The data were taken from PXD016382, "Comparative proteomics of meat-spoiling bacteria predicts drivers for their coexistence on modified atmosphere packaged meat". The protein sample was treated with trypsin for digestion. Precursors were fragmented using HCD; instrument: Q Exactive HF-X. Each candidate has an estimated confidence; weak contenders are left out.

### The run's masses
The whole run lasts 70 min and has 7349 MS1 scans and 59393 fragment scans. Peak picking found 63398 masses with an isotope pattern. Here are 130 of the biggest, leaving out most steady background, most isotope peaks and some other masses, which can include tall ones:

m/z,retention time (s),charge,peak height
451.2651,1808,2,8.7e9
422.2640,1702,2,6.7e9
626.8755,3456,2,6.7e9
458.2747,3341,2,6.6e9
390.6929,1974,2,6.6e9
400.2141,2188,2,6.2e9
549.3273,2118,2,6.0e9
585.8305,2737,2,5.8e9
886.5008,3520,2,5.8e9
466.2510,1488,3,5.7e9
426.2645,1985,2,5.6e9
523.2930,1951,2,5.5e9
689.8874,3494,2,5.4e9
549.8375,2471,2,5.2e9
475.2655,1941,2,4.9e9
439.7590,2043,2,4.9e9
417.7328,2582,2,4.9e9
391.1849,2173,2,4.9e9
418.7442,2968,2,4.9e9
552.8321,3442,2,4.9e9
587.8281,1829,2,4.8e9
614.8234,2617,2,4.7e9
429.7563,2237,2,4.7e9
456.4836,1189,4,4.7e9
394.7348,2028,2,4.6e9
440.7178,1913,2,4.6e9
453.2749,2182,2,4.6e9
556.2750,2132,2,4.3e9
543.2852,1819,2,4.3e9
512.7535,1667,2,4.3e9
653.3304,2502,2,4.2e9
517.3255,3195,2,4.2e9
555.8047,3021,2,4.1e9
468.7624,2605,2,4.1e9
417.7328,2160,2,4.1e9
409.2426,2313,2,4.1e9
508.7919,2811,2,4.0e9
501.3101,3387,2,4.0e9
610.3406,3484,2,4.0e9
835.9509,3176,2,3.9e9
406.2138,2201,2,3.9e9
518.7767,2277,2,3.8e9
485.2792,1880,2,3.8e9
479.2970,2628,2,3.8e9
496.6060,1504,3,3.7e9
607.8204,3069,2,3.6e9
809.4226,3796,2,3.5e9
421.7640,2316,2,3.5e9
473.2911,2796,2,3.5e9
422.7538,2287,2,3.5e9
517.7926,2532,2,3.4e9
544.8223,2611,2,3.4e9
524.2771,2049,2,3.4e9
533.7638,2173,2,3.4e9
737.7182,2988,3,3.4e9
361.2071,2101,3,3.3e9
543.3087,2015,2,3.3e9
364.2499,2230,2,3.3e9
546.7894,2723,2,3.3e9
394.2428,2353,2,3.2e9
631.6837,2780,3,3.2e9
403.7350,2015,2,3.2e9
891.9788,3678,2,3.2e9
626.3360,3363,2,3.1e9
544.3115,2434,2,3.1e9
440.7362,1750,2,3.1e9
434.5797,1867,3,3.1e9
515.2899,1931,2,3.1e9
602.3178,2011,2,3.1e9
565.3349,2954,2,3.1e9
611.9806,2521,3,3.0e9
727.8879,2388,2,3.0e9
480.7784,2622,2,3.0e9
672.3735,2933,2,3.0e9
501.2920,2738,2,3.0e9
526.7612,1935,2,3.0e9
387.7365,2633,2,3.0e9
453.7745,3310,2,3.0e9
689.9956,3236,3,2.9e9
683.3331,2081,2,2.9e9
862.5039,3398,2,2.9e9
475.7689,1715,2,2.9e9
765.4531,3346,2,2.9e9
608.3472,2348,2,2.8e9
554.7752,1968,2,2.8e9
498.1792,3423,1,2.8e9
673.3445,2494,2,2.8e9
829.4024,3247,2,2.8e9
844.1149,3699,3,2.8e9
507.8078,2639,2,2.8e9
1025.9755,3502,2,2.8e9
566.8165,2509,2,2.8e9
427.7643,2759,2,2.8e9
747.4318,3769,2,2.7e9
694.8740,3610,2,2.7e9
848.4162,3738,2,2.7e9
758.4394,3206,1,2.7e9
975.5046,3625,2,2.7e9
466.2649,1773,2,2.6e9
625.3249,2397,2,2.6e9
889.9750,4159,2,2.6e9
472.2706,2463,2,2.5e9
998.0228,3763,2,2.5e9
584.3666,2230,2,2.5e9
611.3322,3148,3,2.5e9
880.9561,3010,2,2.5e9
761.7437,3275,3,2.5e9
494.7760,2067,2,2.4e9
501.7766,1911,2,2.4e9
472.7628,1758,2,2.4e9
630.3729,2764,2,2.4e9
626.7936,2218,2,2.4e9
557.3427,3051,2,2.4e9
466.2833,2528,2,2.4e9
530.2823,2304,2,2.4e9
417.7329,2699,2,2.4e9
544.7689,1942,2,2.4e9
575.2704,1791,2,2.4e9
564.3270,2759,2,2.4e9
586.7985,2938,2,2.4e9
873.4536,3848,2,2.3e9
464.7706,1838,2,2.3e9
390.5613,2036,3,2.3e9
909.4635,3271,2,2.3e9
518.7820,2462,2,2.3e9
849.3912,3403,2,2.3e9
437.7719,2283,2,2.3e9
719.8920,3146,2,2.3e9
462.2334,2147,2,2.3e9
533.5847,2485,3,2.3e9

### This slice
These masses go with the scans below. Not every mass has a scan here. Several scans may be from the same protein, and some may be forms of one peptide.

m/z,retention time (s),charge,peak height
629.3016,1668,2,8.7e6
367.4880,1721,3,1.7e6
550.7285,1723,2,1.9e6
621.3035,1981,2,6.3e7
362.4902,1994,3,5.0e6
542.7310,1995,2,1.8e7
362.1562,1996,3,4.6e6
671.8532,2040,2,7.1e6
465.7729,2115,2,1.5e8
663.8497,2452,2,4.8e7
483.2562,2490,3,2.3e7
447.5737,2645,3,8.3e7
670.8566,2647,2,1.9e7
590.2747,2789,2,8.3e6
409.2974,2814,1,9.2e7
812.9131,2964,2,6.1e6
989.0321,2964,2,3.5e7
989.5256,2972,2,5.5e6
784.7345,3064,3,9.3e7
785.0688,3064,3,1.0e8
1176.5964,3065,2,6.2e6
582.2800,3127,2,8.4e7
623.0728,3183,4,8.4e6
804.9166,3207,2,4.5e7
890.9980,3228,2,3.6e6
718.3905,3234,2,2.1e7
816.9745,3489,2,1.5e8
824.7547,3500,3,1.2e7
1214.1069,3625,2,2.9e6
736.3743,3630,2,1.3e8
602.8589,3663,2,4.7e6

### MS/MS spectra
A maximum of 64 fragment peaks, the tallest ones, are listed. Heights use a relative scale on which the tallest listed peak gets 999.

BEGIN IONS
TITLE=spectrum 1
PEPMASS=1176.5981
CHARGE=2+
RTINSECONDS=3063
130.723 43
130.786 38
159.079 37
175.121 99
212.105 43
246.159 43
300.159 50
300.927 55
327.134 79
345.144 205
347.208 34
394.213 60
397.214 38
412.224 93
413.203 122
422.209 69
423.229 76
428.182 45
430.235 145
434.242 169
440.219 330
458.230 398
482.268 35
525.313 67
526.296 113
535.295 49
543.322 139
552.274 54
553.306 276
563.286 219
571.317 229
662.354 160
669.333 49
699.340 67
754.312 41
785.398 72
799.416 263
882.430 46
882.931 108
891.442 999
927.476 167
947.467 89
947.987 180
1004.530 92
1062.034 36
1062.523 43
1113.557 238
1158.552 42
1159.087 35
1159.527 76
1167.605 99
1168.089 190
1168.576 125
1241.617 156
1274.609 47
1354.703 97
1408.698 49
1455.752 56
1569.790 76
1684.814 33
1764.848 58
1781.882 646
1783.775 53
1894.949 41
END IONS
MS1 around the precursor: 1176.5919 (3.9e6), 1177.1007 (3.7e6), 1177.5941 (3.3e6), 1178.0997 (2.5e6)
Proposed peptide: GTADLLPDNTLQWQHVESTAR, very strong
From: Histidine--tRNA ligase (hisS, A0ABM9V1G2)
Fragment assignments:
y15 2+ 891.44
y15 1781.88
b5 458.23
b5-H2O 440.22
b6-H2O 553.31
y7 799.42
y9 1113.56
b6 571.32
y5 563.29
b4 345.14
prec-NH3 2+ 1168.09
y16 2+ 947.99
y4 434.24
y8 927.48
y6 662.35
y10 1241.62
a5 430.24
a6 543.32
y15-NH3 2+ 882.93
y1 175.12
y11 1354.70
y17 2+ 1004.53
b4-H2O 327.13
y13 1569.79
y13 2+ 785.40
y15-NH3 1764.85
y12 1455.75
int ADL 300.16
b13-NH3 1408.70
int PDNTLQ 669.33
y15-H2O 2+ 882.43
int PDNT 428.18
y2 246.16
b3-H2O 212.11
y16 1894.95
b2 159.08
y18 2+ 1062.03
y3 347.21
y14 1684.81

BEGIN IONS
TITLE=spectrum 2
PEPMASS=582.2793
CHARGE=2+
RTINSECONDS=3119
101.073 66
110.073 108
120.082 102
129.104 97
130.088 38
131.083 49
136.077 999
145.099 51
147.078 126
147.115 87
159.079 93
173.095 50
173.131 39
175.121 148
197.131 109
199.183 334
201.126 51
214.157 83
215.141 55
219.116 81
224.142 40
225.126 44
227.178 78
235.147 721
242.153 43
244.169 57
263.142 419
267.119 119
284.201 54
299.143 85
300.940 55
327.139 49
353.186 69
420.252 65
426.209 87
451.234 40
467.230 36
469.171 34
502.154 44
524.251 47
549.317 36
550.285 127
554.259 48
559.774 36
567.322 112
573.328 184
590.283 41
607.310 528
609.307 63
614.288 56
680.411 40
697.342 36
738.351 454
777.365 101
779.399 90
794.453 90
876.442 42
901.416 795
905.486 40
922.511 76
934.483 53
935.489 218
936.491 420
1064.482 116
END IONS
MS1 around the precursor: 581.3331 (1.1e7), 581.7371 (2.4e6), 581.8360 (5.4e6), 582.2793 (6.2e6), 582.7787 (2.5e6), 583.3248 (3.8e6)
Proposed peptide: VYYMGPMFR, very strong
From: Histidine--tRNA ligase (hisS, A0ABM9V1G2)
Fragment assignments:
imm Y 136.08
y7 901.42
a2 235.15
y5 607.31
y6 738.35
b2 263.14
y1 175.12
y4 550.29
y8 1064.48
imm F 120.08
b3 426.21
int YY-CO 299.14
int YY 327.14
y5-NH3 590.28

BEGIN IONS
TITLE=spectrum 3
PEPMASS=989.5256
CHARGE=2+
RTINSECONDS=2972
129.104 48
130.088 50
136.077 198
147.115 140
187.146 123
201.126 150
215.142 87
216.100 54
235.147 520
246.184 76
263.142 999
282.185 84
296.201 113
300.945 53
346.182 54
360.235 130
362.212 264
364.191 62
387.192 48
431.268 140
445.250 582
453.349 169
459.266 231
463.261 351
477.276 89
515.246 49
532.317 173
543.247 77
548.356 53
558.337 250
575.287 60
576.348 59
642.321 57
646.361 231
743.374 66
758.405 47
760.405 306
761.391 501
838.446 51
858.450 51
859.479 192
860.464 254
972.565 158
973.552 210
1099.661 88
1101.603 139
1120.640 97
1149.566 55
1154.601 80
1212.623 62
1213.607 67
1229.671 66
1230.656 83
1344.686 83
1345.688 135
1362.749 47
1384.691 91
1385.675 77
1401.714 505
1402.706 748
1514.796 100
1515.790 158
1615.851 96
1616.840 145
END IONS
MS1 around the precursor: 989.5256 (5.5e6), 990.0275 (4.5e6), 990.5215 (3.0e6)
Proposed peptide: YVVTIGDQ[Deamidated]ELVNNTANVK, moderate; YVVTIGDQELVNNTANVK isolated at M+1, very weak; YVVTIGDQELVN[Deamidated]NTANVK, very weak
A deamidated peptide is hard to tell from a heavier isotope of the unmodified one.
From: Histidine--tRNA ligase (hisS, A0ABM9V1G2)
Fragment assignments, assuming the first:
b2 263.14
y13 1402.71
b4-H2O 445.25
a2 235.15
b4 463.26
y7 760.41
b3 362.21
b5-H2O 558.34
y6 646.36
imm Y 136.08
y8 859.48
y5 532.32
y9 972.57
y14 1515.79
int VT 201.13
y15 1616.84
y1 147.12
y4 431.27
y10 1101.60
y12 1345.69
y3 360.24
int TI-CO 187.15
y13-H2O 1384.69
int TI 215.14
y11 1230.66
y13-NH3 1385.68
y2 246.18
y11-NH3 1213.61
y7-NH3 743.37
y11-H2O 1212.62
b5 576.35
int NT 216.10
a5 548.36
y16 2+ 858.45
y1-NH3 130.09
y1-H2O 129.10
int TIGD 387.19
y14 2+ 758.41

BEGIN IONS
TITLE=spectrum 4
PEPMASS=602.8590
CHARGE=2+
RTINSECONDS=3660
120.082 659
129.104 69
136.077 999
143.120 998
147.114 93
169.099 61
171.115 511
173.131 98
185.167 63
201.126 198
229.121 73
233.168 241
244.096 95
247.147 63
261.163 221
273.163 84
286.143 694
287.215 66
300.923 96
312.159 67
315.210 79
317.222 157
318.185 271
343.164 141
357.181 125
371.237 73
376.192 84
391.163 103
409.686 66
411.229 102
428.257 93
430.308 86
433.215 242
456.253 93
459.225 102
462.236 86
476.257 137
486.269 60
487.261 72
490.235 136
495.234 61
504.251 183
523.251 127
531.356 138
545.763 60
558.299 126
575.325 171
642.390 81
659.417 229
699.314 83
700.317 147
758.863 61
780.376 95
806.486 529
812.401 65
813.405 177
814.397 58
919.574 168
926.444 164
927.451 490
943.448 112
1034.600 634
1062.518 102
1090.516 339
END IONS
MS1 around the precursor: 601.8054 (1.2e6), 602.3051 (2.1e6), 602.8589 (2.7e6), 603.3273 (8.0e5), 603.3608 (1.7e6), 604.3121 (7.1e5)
Proposed peptide: AVDLFQTLGLK, very strong
From: Histidine--tRNA ligase (hisS, A0ABM9V1G2)
Fragment assignments:
a2 143.12
b3 286.14
imm F 120.08
y9 1034.60
y7 806.49
b2 171.12
int LF-CO 233.17
y6 659.42
int LF 261.16
int DL-CO 201.13
int DLFQ 504.25
y8 919.57
y3 317.22
y5 531.36
y1 147.11
y4 430.31
int DLF 376.19
y6-NH3 642.39
int DL 229.12
y1-H2O 129.10

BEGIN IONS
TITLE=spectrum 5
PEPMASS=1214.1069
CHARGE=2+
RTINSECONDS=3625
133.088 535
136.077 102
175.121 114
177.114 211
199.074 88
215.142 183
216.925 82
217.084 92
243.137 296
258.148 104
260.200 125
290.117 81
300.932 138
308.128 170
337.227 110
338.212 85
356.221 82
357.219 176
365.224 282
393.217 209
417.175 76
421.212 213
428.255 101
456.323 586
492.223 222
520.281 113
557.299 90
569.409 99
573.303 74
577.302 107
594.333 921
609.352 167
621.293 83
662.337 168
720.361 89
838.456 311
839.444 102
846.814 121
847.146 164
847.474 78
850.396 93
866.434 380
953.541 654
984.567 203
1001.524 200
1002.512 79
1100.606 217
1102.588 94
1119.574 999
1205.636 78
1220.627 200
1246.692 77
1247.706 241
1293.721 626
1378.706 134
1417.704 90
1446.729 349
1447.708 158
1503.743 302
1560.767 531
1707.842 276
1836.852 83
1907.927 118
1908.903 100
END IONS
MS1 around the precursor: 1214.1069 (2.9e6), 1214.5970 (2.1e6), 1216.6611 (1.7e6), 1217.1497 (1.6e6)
Proposed peptide: YSGLVAEFGGPETPGVGFGIGMER, very strong
From: Histidine--tRNA ligase (hisS, A0ABM9V1G2)
Fragment assignments:
y11 1119.57
y16 1560.77
y8 866.43
y14 1446.73
y15 1503.74
y17 1707.84
y4 492.22
b4 421.21
a4 393.22
y12 1220.63
int SGLV 357.22
b3 308.13
y6 662.34
y19 1907.93
y1 175.12
b5 520.28
int SGL 258.15
imm Y 136.08
b7 720.36
y18 1836.85
b3-H2O 290.12
b6-H2O 573.30

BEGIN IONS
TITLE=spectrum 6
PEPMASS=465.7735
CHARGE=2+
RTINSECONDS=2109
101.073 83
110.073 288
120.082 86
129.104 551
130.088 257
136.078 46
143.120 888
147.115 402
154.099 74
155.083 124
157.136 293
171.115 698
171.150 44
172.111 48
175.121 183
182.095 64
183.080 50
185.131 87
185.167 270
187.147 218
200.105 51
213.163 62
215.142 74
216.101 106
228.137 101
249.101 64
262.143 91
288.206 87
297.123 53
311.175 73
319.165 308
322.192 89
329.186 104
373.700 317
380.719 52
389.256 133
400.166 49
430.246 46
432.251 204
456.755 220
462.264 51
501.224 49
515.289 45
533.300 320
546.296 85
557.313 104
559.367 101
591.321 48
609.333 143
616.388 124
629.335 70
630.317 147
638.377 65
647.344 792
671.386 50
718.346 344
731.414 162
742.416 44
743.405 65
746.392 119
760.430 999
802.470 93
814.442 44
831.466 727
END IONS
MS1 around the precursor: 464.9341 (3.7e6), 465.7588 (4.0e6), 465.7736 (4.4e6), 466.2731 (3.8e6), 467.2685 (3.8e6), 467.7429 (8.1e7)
Proposed peptide: VAINTLGDK, very strong
From: Histidine--tRNA ligase (hisS, A0ABM9V1G2)
Fragment assignments:
y7 760.43
a2 143.12
y6 647.34
y8 831.47
b2 171.12
y1-H2O 129.10
y1 147.12
y5 533.30
y3 319.17
int AI-CO 157.14
y1-NH3 130.09
int TL-CO 187.15
y4 432.25
y6-NH3 630.32
int NT 216.10
int INT 329.19
int IN 228.14
y2 262.14
int AI 185.13
int TL 215.14
int INT-H2O 311.18
y6-H2O 629.34
y7-NH3 743.41
y7 2+ 380.72
y5-H2O 515.29
y7-H2O 742.42
y8-NH3 814.44

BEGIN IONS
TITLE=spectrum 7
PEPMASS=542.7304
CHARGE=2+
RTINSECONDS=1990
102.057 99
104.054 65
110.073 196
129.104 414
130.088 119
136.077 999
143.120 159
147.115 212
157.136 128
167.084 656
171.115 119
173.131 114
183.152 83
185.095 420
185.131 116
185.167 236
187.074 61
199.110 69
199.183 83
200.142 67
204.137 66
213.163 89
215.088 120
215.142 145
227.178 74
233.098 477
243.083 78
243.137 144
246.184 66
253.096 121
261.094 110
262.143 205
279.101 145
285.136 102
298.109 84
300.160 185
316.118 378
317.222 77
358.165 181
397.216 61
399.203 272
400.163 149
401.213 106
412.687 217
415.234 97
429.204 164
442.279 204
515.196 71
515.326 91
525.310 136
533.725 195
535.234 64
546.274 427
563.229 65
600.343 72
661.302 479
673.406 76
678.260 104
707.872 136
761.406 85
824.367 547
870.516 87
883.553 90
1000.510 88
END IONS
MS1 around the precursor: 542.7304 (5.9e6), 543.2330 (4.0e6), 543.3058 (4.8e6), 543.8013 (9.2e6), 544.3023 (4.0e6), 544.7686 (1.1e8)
Proposed peptide: EMYDFHDK, very strong
From: Histidine--tRNA ligase (hisS, A0ABM9V1G2)
Fragment assignments:
imm Y 136.08
y6 824.37
y5 661.30
a2 233.10
y4 546.27
y1-H2O 129.10
y3 399.20
y6 2+ 412.69
y1 147.12
y2 262.14
imm H 110.07
prec-H2O 2+ 533.73
int YD 279.10
int HD 253.10
y1-NH3 130.09
b2 261.09
int FH 285.14
a1 102.06
b2-H2O 243.08
int DFHD 515.20
imm M 104.05
int YDFH 563.23

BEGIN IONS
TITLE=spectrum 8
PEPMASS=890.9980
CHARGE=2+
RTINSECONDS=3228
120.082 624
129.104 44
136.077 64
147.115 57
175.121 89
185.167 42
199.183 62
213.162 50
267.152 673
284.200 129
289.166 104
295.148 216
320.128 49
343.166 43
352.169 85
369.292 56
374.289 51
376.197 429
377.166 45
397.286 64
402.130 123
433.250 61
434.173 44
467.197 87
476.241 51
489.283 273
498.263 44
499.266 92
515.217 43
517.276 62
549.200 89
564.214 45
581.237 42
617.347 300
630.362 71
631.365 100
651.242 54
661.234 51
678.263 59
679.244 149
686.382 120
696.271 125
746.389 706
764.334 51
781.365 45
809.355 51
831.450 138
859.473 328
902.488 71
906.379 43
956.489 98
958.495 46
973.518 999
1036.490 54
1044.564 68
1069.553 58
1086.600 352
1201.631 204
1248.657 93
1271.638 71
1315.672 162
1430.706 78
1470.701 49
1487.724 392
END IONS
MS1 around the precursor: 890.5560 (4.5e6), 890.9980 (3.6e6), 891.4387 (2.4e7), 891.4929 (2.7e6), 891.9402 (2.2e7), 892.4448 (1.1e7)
Proposed peptide: LIGLLNAQNSAPIVDDK, strong
From: Histidine--tRNA ligase (hisS, A0ABM9V1G2)
Fragment assignments:
b3 284.20
y6 686.38
y12 1271.64
b4 397.29
a2 199.18
y1 147.12
a4 369.29
y4 476.24
y9 958.50
y1-H2O 129.10
Another precursor seems to contribute: FFGDNDINIEQLSNR [z=2] - y1 175.12, y2 289.17, b2 295.15, b3 352.17, y3 376.20, b4 467.20, y4 489.28, y5 617.35, b6 696.27, y6 746.39, b7 809.36, y7 859.47, y8 973.52, b9 1036.49, y9 1086.60, y10 1201.63, y11 1315.67, y12 1430.71, y13 1487.72

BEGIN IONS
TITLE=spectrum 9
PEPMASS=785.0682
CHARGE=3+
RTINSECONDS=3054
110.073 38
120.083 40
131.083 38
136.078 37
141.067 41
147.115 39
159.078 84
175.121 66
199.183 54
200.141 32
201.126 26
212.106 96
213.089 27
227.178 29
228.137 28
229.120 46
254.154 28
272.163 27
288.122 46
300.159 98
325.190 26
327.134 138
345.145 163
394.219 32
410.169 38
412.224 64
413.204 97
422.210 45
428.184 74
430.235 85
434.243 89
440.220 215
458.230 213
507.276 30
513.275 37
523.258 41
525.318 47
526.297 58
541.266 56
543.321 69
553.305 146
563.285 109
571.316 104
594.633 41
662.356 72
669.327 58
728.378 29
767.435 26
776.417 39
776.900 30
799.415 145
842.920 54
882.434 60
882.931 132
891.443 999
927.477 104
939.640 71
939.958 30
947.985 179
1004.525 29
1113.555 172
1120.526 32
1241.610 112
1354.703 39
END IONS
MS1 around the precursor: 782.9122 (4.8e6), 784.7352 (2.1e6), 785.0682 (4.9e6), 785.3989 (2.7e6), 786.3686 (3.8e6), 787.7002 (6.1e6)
Proposed peptide: GTADLLPDNTLQWQHVESTAR isolated at M+1, very strong
From: Histidine--tRNA ligase (hisS, A0ABM9V1G2)
Fragment assignments:
y15 2+ 891.44
b5-H2O 440.22
b5 458.23
y16 2+ 947.99
y9 1113.56
b4 345.15
b6-H2O 553.31
y7 799.42
b4-H2O 327.13
y15-NH3 2+ 882.93
y10 1241.61
y5 563.29
y8 927.48
b6 571.32
int ADL 300.16
b3-H2O 212.11
y4 434.24
a5 430.24
b2 159.08
int PDNT 428.18
y6 662.36
a6 543.32
y1 175.12
y15-H2O 2+ 882.43
int PDNTLQ 669.33
int PDNTL 541.27
y14 2+ 842.92
int LL-CO 199.18
int TAD 288.12
int DL 229.12
b2-H2O 141.07
y11 1354.70
a2 131.08
imm H 110.07
y12 2+ 728.38
y17 2+ 1004.53
int LL 227.18
int PD 213.09
int DL-CO 201.13

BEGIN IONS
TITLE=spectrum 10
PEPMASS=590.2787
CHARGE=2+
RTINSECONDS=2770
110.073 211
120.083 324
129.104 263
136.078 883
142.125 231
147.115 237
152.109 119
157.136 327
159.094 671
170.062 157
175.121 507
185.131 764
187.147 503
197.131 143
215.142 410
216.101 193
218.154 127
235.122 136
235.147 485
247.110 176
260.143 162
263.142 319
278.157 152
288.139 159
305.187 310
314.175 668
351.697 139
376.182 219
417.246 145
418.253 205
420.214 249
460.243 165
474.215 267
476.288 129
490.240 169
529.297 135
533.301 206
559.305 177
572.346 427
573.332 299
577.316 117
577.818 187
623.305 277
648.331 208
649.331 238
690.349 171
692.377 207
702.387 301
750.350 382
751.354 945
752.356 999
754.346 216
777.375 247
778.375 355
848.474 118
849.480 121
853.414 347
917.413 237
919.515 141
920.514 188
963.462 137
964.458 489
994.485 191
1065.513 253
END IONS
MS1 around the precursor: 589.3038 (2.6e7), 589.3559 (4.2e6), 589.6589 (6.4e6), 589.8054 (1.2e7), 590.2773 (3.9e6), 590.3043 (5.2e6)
Relative to scan 2, this peptide measures about 16.00 Da heavier. Shared peaks include that scan's b2 and y1. Moved by the same mass: that scan's y5 to 623.31, y6 to 754.35, y7 to 917.41.
Proposed peptide: VYYMGPM[Oxidation]FR, strong
From: Histidine--tRNA ligase (hisS, A0ABM9V1G2)
Fragment assignments:
imm Y 136.08
y1 175.12
a2 235.15
y7-CH4SO 853.41
imm F 120.08
b2 263.14
y5 623.31
y7 917.41
y6 754.35
y5-CH4SO 559.31
y6-CH4SO 690.35

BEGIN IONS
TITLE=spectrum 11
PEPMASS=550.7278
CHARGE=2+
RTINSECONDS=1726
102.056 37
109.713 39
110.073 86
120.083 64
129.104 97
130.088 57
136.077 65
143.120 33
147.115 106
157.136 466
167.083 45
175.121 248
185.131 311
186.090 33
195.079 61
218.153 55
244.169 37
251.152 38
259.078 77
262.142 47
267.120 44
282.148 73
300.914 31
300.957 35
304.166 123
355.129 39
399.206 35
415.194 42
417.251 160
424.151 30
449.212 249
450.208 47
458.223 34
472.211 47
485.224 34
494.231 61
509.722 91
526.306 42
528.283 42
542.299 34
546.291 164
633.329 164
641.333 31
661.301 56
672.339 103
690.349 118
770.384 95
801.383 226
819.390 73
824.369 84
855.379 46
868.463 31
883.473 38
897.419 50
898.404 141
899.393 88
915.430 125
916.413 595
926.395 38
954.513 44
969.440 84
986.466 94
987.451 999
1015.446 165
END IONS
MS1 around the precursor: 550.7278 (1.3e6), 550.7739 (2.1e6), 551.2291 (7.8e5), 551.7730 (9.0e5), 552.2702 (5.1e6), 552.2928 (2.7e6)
Compared with scan 7, the neutral mass is about 15.99 Da heavier. Recurring here: scan 7's y1, y2, y3, y5 and y6.
Proposed peptide: EM[Oxidation]YDFHDK, strong
From: Histidine--tRNA ligase (hisS, A0ABM9V1G2)
Fragment assignments:
y1 147.12
y1-H2O 129.10
imm H 110.07
y6 824.37
b2-H2O 259.08
imm Y 136.08
imm F 120.08
y1-NH3 130.09
y5 661.30
y2 262.14
a1 102.06
y3 399.21

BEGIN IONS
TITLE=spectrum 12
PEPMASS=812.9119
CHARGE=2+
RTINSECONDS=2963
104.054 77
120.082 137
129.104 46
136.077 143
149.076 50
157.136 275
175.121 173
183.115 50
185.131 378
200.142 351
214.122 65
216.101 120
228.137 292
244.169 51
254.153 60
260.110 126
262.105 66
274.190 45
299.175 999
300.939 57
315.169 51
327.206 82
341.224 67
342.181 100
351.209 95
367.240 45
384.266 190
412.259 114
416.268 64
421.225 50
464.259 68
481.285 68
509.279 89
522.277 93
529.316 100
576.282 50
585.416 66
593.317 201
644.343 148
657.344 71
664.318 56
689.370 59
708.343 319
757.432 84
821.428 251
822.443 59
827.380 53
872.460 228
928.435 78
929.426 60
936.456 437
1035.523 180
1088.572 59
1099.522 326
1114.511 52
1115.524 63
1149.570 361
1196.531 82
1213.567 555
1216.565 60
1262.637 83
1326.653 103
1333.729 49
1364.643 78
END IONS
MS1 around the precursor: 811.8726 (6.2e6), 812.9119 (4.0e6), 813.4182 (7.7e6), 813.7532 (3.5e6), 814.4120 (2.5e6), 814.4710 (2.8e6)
Proposed peptide: ALNINYDIDATM[Oxidation]VR, very strong
From: Histidine--tRNA ligase (hisS, A0ABM9V1G2)
Fragment assignments:
b3 299.18
y10 1213.57
y8 936.46
b2 185.13
y10-CH4SO 1149.57
int LN-CO 200.14
y9 1099.52
y6 708.34
int LN 228.14
a2 157.14
y7 821.43
y8-CH4SO 872.46
y5 593.32
a4 384.27
y9-CH4SO 1035.52
y1 175.12
y6-CH4SO 644.34
imm Y 136.08
b4 412.26
y11 1326.65
y5-CH4SO 529.32
int NIN 342.18
y4 522.28
b5-NH3 509.28
y7-CH4SO 757.43
y10-NH3 1196.53
imm M 104.05
int LNI 341.22
b6 689.37
y5-NH3 576.28
y3 421.23
y2 274.19

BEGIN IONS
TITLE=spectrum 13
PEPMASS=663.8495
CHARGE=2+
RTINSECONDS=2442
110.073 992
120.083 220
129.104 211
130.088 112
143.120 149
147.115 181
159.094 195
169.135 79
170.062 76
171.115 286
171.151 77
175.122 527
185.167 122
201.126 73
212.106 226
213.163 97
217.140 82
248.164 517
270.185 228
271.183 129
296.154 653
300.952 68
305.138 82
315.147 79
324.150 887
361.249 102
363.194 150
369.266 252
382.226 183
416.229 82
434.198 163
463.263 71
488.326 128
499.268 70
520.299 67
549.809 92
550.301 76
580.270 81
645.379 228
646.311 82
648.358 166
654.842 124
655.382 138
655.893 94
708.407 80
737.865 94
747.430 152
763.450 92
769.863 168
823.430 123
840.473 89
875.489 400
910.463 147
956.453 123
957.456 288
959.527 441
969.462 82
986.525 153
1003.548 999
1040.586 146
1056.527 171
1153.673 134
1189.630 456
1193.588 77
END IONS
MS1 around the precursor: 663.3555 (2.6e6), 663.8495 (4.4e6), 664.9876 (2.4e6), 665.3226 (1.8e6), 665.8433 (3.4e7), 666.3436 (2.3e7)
Proposed peptide: HWQQVQTMLR, very strong
From: Histidine--tRNA ligase (hisS, A0ABM9V1G2)
Fragment assignments:
y8 1003.55
imm H 110.07
b2 324.15
a2 296.15
y1 175.12
y9 1189.63
y7 875.49
imm W 159.09
y5 648.36
b3-H2O 434.20
y8-NH3 986.53
y6 747.43
y2-NH3 271.18
prec-H2O 2+ 654.84
b4 580.27
int WQ 315.15
y4 520.30

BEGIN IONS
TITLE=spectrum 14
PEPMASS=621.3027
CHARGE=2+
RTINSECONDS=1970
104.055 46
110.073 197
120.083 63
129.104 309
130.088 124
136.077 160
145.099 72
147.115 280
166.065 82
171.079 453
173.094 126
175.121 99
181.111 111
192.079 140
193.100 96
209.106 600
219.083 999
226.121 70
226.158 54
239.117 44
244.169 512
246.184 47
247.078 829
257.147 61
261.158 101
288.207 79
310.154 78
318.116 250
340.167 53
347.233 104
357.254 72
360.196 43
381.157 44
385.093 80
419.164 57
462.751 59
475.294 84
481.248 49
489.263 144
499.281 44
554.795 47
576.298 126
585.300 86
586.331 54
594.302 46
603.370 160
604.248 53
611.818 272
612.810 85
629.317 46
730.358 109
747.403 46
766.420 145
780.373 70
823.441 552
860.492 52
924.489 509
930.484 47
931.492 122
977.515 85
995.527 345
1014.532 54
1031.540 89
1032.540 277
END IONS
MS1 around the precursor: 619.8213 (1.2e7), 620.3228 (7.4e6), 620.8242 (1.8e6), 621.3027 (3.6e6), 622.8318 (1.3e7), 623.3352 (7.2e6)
Proposed peptide: DMATGYQQTVK, very strong
From: Histidine--tRNA ligase (hisS, A0ABM9V1G2)
Fragment assignments:
a2 219.08
b2 247.08
y7 823.44
y8 924.49
y9 995.53
y1-H2O 129.10
y1 147.12
b3 318.12
imm Y 136.08
y6 766.42
y9-H2O 2+ 489.26
int AT 173.09
y1-NH3 130.09
y3 347.23
y9-H2O 977.52
y4 475.29
int AT-CO 145.10
y8 2+ 462.75
b4 419.16
y5-NH3 586.33
y2 246.18
imm M 104.06

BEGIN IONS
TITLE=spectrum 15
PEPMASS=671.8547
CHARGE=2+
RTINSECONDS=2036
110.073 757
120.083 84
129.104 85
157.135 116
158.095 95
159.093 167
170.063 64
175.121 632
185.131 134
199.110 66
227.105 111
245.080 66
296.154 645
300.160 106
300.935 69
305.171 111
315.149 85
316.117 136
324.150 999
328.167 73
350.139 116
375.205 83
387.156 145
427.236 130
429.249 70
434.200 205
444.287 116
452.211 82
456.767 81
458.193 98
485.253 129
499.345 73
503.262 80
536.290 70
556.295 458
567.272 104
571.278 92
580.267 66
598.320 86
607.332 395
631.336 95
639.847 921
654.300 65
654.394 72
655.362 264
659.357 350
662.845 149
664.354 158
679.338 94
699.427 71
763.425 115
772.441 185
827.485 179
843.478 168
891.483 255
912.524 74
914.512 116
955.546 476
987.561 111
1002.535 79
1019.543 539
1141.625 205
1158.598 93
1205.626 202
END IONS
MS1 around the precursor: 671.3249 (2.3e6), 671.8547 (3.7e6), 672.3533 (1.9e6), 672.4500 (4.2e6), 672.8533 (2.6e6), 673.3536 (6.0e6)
Against scan 13, the neutral mass is about 16.01 Da heavier. Recurring here: scan 13's b2, b4 and y1. Shifted by that mass: scan 13's y5 to 664.35, y6 to 763.43, y7 to 891.48, y8 to 1019.54, y9 to 1205.63.
Proposed peptide: HWQQVQTM[Oxidation]LR, strong
From: Histidine--tRNA ligase (hisS, A0ABM9V1G2)
Fragment assignments:
b2 324.15
prec-CH4SO 2+ 639.85
imm H 110.07
a2 296.15
y1 175.12
y8 1019.54
y8-CH4SO 955.55
y7 891.48
y9-CH4SO 1141.63
b3-H2O 434.20
y9 1205.63
y7-CH4SO 827.49
imm W 159.09
y5 664.35
prec-H2O 2+ 662.85
y6 763.43
y1-NH3 158.10
b5 679.34
int WQ 315.15
b3 452.21
y6-CH4SO 699.43
y4 536.29
b4 580.27

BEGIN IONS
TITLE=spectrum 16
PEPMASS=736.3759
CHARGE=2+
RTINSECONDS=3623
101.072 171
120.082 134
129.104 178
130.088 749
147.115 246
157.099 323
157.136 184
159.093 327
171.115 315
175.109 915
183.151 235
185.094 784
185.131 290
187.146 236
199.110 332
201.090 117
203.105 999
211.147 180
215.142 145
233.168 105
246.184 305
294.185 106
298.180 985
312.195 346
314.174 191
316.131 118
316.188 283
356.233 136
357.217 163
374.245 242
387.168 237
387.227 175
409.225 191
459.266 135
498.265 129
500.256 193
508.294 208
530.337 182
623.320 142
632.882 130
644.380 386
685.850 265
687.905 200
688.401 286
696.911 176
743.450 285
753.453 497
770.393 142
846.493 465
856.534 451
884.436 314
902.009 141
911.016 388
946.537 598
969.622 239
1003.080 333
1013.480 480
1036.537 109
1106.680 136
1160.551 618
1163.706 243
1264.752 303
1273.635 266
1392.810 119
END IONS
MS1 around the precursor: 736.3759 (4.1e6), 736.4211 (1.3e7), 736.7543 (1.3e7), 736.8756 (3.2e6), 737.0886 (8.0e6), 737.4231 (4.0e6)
Proposed peptide: TPLFENFDVFSR, very strong
From: Histidine--tRNA ligase (hisS, A0ABM9V1G2)
Fragment assignments:
y9 1160.55
y8 1013.48
b3 312.20
b2 199.11
a2 171.12
y7 884.44
y10 1273.64
y11 2+ 685.85
y4 508.29
y3 409.23
y6 770.39
y5 623.32
b4 459.27
imm F 120.08
b3-H2O 294.19
Another precursor seems to contribute: TTLAEWLQTGHILVNGVQVK [z=3] - y1 147.12, b2 203.11, y2 246.18, b3 316.19, y3 374.25, b4 387.23, y5 530.34, y6 644.38, y7 743.45, y8 856.53, y9 969.62, y10 1106.68, y11 1163.71, y12 1264.75, y13 1392.81

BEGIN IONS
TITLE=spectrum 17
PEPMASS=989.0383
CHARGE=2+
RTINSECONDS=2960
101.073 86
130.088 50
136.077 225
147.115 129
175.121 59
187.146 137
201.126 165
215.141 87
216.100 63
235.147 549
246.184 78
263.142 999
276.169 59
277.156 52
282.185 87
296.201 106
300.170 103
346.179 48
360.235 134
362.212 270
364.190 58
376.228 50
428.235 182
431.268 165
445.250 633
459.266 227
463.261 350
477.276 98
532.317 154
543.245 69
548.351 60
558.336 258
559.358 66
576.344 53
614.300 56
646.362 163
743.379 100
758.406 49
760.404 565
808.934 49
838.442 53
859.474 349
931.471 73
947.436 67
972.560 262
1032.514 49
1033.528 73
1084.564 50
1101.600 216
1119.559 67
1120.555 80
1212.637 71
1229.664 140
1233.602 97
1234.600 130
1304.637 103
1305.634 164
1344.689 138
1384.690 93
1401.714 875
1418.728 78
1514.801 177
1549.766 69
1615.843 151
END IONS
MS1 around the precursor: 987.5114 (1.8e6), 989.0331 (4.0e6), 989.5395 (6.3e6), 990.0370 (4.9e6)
Proposed peptide: YVVTIGDQELVNNTANVK, strong
From: Histidine--tRNA ligase (hisS, A0ABM9V1G2)
Fragment assignments:
b2 263.14
y13 1401.71
b4-H2O 445.25
y7 760.40
a2 235.15
b4 463.26
y8 859.47
b3 362.21
y9 972.56
b5-H2O 558.34
imm Y 136.08
y10 1101.60
y14 1514.80
int VT 201.13
y4 431.27
y6 646.36
y5 532.32
y15 1615.84
y11 1229.66
y12 1344.69
int TI-CO 187.15
y1 147.12
y7-NH3 743.38
y13-NH3 1384.69
int TI 215.14
imm Q 101.07
y2 246.18
y11-NH3 1212.64
int NT 216.10
a5 548.35
b5 576.34
y1-NH3 130.09

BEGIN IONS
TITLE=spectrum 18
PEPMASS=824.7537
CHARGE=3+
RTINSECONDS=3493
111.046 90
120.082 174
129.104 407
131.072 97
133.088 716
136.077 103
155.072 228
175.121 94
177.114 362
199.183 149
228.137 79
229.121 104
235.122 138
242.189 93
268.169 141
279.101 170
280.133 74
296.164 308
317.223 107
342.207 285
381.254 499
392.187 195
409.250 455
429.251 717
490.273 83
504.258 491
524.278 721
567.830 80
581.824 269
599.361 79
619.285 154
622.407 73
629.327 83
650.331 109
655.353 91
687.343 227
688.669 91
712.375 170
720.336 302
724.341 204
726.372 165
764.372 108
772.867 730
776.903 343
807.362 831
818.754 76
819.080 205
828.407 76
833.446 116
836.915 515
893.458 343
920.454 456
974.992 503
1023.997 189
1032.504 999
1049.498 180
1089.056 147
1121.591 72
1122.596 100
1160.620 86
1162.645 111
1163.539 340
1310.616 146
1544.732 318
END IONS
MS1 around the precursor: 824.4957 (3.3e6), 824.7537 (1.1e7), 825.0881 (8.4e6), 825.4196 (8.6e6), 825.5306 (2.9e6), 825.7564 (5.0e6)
Proposed peptide: [Gln->pyro-Glu]-QALIDYLKPHFNELSTDSQNR, very strong
From: Histidine--tRNA ligase (hisS, A0ABM9V1G2)
Fragment assignments:
y17 2+ 1032.50
y7 807.36
y13 2+ 772.87
b5 524.28
y14 2+ 836.92
y16 2+ 974.99
a4 381.25
y4 504.26
y8 920.45
b4 409.25
y15 2+ 893.46
b13 2+ 776.90
y10 1163.54
y13 1544.73
b3 296.16
y6 720.34
int LID 342.21
b10 2+ 581.82
b6 687.34
prec-NH3 3+ 819.08
y12 2+ 724.34
int IDY 392.19
y17-NH3 2+ 1024.00
y9 1049.50
imm F 120.08
b12 2+ 712.38
int DY 279.10
y18 3+ 726.37
y5 619.29
y18 2+ 1089.06
y11 1310.62
a3 268.17
int PH 235.12
b14 2+ 833.45
b10 1162.65
int ID 229.12
imm Y 136.08
y1 175.12
int LK 242.19
b11 2+ 655.35
prec-H2O 3+ 818.75
y14-NH3 2+ 828.41

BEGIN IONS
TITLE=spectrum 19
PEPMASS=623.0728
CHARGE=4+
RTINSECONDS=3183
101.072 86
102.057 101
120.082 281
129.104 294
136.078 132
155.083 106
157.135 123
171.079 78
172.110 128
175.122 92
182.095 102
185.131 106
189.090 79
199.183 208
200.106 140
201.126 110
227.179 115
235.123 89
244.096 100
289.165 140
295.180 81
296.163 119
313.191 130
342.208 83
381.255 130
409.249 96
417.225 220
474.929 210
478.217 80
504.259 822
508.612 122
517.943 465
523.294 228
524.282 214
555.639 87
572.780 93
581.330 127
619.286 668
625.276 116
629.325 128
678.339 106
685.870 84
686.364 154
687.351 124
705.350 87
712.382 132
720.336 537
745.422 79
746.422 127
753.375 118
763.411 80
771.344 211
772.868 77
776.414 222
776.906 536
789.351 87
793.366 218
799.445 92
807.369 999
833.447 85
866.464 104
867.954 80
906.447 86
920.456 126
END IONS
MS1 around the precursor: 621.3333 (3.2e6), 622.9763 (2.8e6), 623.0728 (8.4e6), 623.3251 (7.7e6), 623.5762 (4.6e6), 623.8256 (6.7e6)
Relative to scan 18, the neutral mass is about 17.02 Da heavier. Shared peaks include scan 18's y1, y4, y5, y6, y7, y8 and y13 2+. Moved by the same mass: that scan's b3 to 313.19.
Proposed peptide: QALIDYLKPHFNELSTDSQNR, very strong
From: Histidine--tRNA ligase (hisS, A0ABM9V1G2)
Fragment assignments:
y7 807.37
y4 504.26
y5 619.29
y6 720.34
b13-NH3 2+ 776.91
imm F 120.08
b5-H2O 523.29
b13-H2O 2+ 776.41
y3 417.23
b5-NH3 524.28
int LI-CO 199.18
b6-H2O 686.36
b2 200.11
y2 289.17
b12-NH3 2+ 712.38
imm Y 136.08
b3 313.19
a2 172.11
b10-H2O 2+ 581.33
y8 920.46
int AL-CO 157.14
b3-NH3 296.16
int PHFNE 625.28
int LI 227.18
int LS 201.13
int AL 185.13
b2-H2O 182.10
imm E 102.06
int NE 244.10
b4-NH3 409.25
b7-H2O 799.45
y1 175.12
int PH 235.12
y7-H2O 789.35
a1 101.07
b14-NH3 2+ 833.45
int LID 342.21
b3-H2O 295.18
int ST 189.09
int ST-H2O 171.08
y13 2+ 772.87

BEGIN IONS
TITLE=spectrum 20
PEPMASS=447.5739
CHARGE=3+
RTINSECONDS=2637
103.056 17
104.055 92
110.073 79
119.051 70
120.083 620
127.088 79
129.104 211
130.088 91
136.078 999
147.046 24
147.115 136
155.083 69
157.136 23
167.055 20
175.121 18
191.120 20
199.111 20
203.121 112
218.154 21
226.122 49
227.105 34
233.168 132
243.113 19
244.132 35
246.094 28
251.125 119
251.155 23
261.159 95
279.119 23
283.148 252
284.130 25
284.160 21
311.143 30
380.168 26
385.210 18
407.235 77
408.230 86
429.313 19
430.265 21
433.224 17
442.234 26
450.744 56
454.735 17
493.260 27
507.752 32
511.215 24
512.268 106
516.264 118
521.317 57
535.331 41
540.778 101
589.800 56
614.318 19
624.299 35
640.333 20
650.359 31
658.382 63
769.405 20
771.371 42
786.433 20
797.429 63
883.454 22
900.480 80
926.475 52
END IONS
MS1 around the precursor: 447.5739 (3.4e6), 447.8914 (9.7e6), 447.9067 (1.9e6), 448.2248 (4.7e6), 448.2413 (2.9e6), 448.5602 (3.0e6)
Proposed peptide: LFGPEFDKPYK, very strong
From: Histidine--tRNA ligase (hisS, A0ABM9V1G2)
Fragment assignments:
imm Y 136.08
imm F 120.08
y1-H2O 129.10
y1 147.12
a2 233.17
y8 2+ 512.27
y9 2+ 540.78
y1-NH3 130.09
int GP-CO 127.09
y3 407.24
int GP 155.08
y6 797.43
y7 926.48
y4 535.33
int DK 244.13
int PE 227.11
b9-NH3 2+ 507.75
y5 650.36
int GPE 284.13
int PE-CO 199.11
y10 2+ 614.32
y7-H2O 2+ 454.74
Another precursor seems to contribute: YFMNQHLFNK [z=3] - y2 261.16, b2 311.14, y3 408.23, y4 521.32, y6 786.43, y7 900.48

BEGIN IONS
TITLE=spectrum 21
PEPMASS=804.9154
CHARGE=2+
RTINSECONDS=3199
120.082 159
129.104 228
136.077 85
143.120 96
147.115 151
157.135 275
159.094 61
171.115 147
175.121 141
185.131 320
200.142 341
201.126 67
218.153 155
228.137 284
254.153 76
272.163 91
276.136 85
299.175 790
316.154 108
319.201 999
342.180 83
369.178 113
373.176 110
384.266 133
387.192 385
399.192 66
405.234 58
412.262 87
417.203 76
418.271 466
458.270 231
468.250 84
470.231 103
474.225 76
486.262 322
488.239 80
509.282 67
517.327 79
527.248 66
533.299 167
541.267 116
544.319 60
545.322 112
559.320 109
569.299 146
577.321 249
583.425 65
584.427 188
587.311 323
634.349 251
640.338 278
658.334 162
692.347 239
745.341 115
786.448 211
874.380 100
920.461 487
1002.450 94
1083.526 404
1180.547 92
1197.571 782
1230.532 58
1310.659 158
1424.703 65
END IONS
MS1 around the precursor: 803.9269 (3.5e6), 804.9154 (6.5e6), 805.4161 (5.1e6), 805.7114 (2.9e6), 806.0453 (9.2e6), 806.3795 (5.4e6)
Compared with scan 12, this peptide measures about 15.99 Da lighter. Recurring here: scan 12's b2, b3, b4 and y1. Moved by the same mass: scan 12's y3 to 405.23, y5 to 577.32, y6 to 692.35, y8 to 920.46, y9 to 1083.53.
Proposed peptide: ALNINYDIDATMVR, very strong
From: Histidine--tRNA ligase (hisS, A0ABM9V1G2)
Fragment assignments:
b3 299.18
y10 1197.57
y8 920.46
y9 1083.53
b2 185.13
a2 157.14
y5 577.32
y6 692.35
y11 1310.66
y1 175.12
a4 384.27
y10-NH3 1180.55
b4 412.26
imm Y 136.08
int NIN 342.18
b5-NH3 509.28
y12 1424.70
y3 405.23

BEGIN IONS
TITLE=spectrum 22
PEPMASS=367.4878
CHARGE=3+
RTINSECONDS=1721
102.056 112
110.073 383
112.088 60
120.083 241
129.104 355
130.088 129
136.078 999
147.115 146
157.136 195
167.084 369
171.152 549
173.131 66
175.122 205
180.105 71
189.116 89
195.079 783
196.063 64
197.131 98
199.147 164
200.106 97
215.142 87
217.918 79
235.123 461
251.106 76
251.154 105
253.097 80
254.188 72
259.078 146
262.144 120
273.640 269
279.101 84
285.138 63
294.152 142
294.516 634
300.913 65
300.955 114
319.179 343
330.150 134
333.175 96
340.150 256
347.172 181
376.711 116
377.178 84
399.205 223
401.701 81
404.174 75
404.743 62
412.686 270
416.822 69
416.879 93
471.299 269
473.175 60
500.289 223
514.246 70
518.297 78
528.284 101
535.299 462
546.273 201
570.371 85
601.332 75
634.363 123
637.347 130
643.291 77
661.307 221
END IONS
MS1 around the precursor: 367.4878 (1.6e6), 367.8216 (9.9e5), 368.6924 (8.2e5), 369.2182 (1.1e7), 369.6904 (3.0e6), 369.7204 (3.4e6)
Same neutral mass as scan 11, at another charge and at about the same time. Shared peaks include scan 11's y1, y2, y3 and y5.
Proposed peptide: EM[Oxidation]YDFHDK, very strong
From: Histidine--tRNA ligase (hisS, A0ABM9V1G2)
Fragment assignments:
imm Y 136.08
imm H 110.07
y1-H2O 129.10
y6 2+ 412.69
y4 2+ 273.64
imm F 120.08
y3 399.21
y5 661.31
y4 546.27
b2-H2O 259.08
y1 147.12
y1-NH3 130.09
y2 262.14
a1 102.06
y3 2+ 200.11
y5-H2O 643.29
y6-NH3 2+ 404.17

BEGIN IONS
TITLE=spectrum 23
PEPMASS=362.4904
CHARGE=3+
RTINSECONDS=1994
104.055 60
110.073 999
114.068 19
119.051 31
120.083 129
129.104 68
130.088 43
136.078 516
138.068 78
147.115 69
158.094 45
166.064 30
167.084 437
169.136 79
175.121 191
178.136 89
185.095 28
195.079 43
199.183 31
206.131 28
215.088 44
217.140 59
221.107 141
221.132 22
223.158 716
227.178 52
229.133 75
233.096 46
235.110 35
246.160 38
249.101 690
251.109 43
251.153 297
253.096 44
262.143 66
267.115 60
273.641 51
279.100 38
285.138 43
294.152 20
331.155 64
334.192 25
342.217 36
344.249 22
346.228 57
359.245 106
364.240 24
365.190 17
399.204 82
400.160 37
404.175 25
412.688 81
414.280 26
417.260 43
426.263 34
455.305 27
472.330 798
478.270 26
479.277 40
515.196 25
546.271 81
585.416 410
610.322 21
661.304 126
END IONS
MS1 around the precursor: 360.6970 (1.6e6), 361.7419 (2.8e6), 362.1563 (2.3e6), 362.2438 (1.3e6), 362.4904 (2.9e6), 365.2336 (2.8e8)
Proposed peptide: EMYDFHDK isolated at M+1, strong
From: Histidine--tRNA ligase (hisS, A0ABM9V1G2)
Fragment assignments:
imm H 110.07
imm Y 136.08
y5 3+ 221.11
imm F 120.08
y5 661.30
y3 399.20
y6 2+ 412.69
y4 546.27
y1 147.12
y1-H2O 129.10
y2 262.14
y5 2+ 331.16
imm M 104.06
y4 2+ 273.64
a2 233.10
y1-NH3 130.09
y6-NH3 2+ 404.18
int DFHD 515.20

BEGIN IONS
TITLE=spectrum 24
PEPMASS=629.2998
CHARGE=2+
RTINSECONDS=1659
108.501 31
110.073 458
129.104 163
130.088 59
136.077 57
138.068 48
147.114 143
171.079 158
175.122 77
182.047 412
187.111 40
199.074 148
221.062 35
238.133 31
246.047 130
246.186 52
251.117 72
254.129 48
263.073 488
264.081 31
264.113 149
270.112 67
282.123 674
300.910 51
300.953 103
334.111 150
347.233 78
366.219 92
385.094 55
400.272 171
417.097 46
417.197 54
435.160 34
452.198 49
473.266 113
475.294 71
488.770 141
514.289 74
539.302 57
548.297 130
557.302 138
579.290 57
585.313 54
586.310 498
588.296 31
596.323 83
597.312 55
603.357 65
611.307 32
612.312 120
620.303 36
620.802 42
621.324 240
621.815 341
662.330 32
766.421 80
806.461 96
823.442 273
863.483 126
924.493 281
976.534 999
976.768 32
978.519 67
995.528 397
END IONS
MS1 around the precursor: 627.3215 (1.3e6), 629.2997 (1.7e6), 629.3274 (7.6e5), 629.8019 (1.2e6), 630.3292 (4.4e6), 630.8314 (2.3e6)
Relative to scan 14, this peptide measures about 15.99 Da heavier. Recurring here: scan 14's y1, y2, y3, y4, y6, y7, y8 and y9. Shifted by that mass: scan 14's b2 to 263.07, b3 to 334.11, b4 to 435.16.
Proposed peptide: DM[Oxidation]ATGYQQTVK, very strong
From: Histidine--tRNA ligase (hisS, A0ABM9V1G2)
Fragment assignments:
b2 263.07
y9 995.53
y8 924.49
y7 823.44
y1-H2O 129.10
b3 334.11
b2-CH4SO 199.07
y1 147.11
y6 766.42
y3 347.23
y4 475.29
b3-CH4SO 270.11
y5 603.36
y1-NH3 130.09
imm Y 136.08
y2 246.19
b4 435.16

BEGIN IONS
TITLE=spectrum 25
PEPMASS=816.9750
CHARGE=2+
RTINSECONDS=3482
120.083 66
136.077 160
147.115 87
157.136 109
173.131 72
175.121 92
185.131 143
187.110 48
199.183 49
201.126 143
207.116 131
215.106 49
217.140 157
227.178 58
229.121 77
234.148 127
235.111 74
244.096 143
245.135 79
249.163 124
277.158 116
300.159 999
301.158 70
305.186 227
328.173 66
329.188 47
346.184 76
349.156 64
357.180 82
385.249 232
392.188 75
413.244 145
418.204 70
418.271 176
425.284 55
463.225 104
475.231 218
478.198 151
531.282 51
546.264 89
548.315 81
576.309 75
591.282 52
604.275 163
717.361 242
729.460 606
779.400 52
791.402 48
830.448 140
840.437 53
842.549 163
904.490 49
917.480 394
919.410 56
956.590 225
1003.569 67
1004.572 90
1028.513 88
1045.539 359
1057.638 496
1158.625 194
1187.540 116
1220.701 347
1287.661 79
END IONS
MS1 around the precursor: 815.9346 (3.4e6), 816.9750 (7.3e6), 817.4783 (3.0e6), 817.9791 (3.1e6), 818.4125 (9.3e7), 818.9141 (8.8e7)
Proposed peptide: LADLYTNLPTIIASK, very strong
From: Histidine--tRNA ligase (hisS, A0ABM9V1G2)
Fragment assignments:
b3 300.16
y7 729.46
y10 1057.64
y11 1220.70
a4 385.25
y3 305.19
y9 956.59
y4 418.27
y8 842.55
imm Y 136.08
b4 413.24
int DL-CO 201.13
b2 185.13
y2 234.15
int LY-CO 249.16
int LY 277.16
a2 157.14
int ADLY 463.23
y1 147.12
a5 548.32
int DL 229.12
b5 576.31
int DLY 392.19
int II 227.18
int LPTI 425.28
b8 904.49
int II-CO 199.18
b7 791.40
int TNL 329.19

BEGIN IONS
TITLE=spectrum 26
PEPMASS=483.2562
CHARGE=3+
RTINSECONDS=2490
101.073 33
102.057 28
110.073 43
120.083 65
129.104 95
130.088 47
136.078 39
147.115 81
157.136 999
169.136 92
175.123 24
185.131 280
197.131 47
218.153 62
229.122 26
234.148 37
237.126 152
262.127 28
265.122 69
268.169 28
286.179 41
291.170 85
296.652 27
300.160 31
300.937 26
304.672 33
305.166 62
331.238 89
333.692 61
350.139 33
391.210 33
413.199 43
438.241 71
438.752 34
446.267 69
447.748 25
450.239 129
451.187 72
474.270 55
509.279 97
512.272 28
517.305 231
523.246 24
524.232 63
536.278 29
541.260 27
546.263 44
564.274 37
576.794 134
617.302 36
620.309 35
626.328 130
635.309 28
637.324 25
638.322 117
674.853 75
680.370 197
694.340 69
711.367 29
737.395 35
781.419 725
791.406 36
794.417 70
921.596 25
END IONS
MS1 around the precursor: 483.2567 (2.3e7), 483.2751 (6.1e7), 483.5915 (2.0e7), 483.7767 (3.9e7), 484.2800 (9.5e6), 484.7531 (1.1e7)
Proposed peptide: QFHQIGVEAFGSK, very strong
From: Histidine--tRNA ligase (hisS, A0ABM9V1G2)
Fragment assignments:
y6 638.32
y5 509.28
y1-H2O 129.10
y3 291.17
y1 147.12
y4 438.24
y8 794.42
b6-NH3 694.34
imm F 120.08
b4-NH3 524.23
y1-NH3 130.09
b3 413.20
imm H 110.07
y2 234.15
y7 737.40
y6-H2O 620.31
a1 101.07
b6 711.37
b4-H2O 2+ 262.13
imm E 102.06
b4 541.26
b5-NH3 637.32
b4-H2O 523.25

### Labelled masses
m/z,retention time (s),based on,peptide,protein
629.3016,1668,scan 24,DM[Oxidation]ATGYQQTVK,hisS
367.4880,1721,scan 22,EM[Oxidation]YDFHDK,hisS
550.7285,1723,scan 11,EM[Oxidation]YDFHDK,hisS
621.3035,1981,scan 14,DMATGYQQTVK,hisS
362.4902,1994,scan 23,EMYDFHDK isolated at M+1,hisS
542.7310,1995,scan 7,EMYDFHDK,hisS
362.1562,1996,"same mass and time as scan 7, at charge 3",EMYDFHDK,hisS
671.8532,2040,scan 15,HWQQVQTM[Oxidation]LR,hisS
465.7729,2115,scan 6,VAINTLGDK,hisS
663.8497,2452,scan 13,HWQQVQTMLR,hisS
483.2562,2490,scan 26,QFHQIGVEAFGSK,hisS
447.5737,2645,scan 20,LFGPEFDKPYK,hisS
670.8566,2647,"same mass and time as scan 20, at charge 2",LFGPEFDKPYK,hisS
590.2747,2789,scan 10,VYYMGPM[Oxidation]FR,hisS
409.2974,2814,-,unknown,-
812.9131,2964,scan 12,ALNINYDIDATM[Oxidation]VR,hisS
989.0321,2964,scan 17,YVVTIGDQELVNNTANVK,hisS
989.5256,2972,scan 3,YVVTIGDQ[Deamidated]ELVNNTANVK (uncertain),hisS
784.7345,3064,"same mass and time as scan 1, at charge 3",GTADLLPDNTLQWQHVESTAR,hisS
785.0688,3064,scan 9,GTADLLPDNTLQWQHVESTAR isolated at M+1,hisS
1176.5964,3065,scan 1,GTADLLPDNTLQWQHVESTAR,hisS
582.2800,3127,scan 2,VYYMGPMFR,hisS
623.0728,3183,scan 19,QALIDYLKPHFNELSTDSQNR,hisS
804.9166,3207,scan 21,ALNINYDIDATMVR,hisS
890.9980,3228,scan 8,LIGLLNAQNSAPIVDDK,hisS
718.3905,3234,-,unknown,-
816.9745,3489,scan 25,LADLYTNLPTIIASK,hisS
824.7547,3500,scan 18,[Gln->pyro-Glu]-QALIDYLKPHFNELSTDSQNR,hisS
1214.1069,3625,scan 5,YSGLVAEFGGPETPGVGFGIGMER,hisS
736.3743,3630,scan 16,TPLFENFDVFSR,hisS
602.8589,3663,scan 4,AVDLFQTLGLK,hisS

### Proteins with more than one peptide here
- Scans 1, 2, 3, 4, 5, 6, 7, 8, 9, 10, 11, 12, 13, 14, 15, 16, 17, 18, 19, 20, 21, 22, 23, 24, 25 and 26: 16 peptides of Histidine--tRNA ligase (hisS, A0ABM9V1G2). These scans cover residues 11-31, 44-55, 67-74, 98-117, 128-140, 152-162, 166-174, 182-202, 239-262, 293-333 and 386-429 of its 432 residues.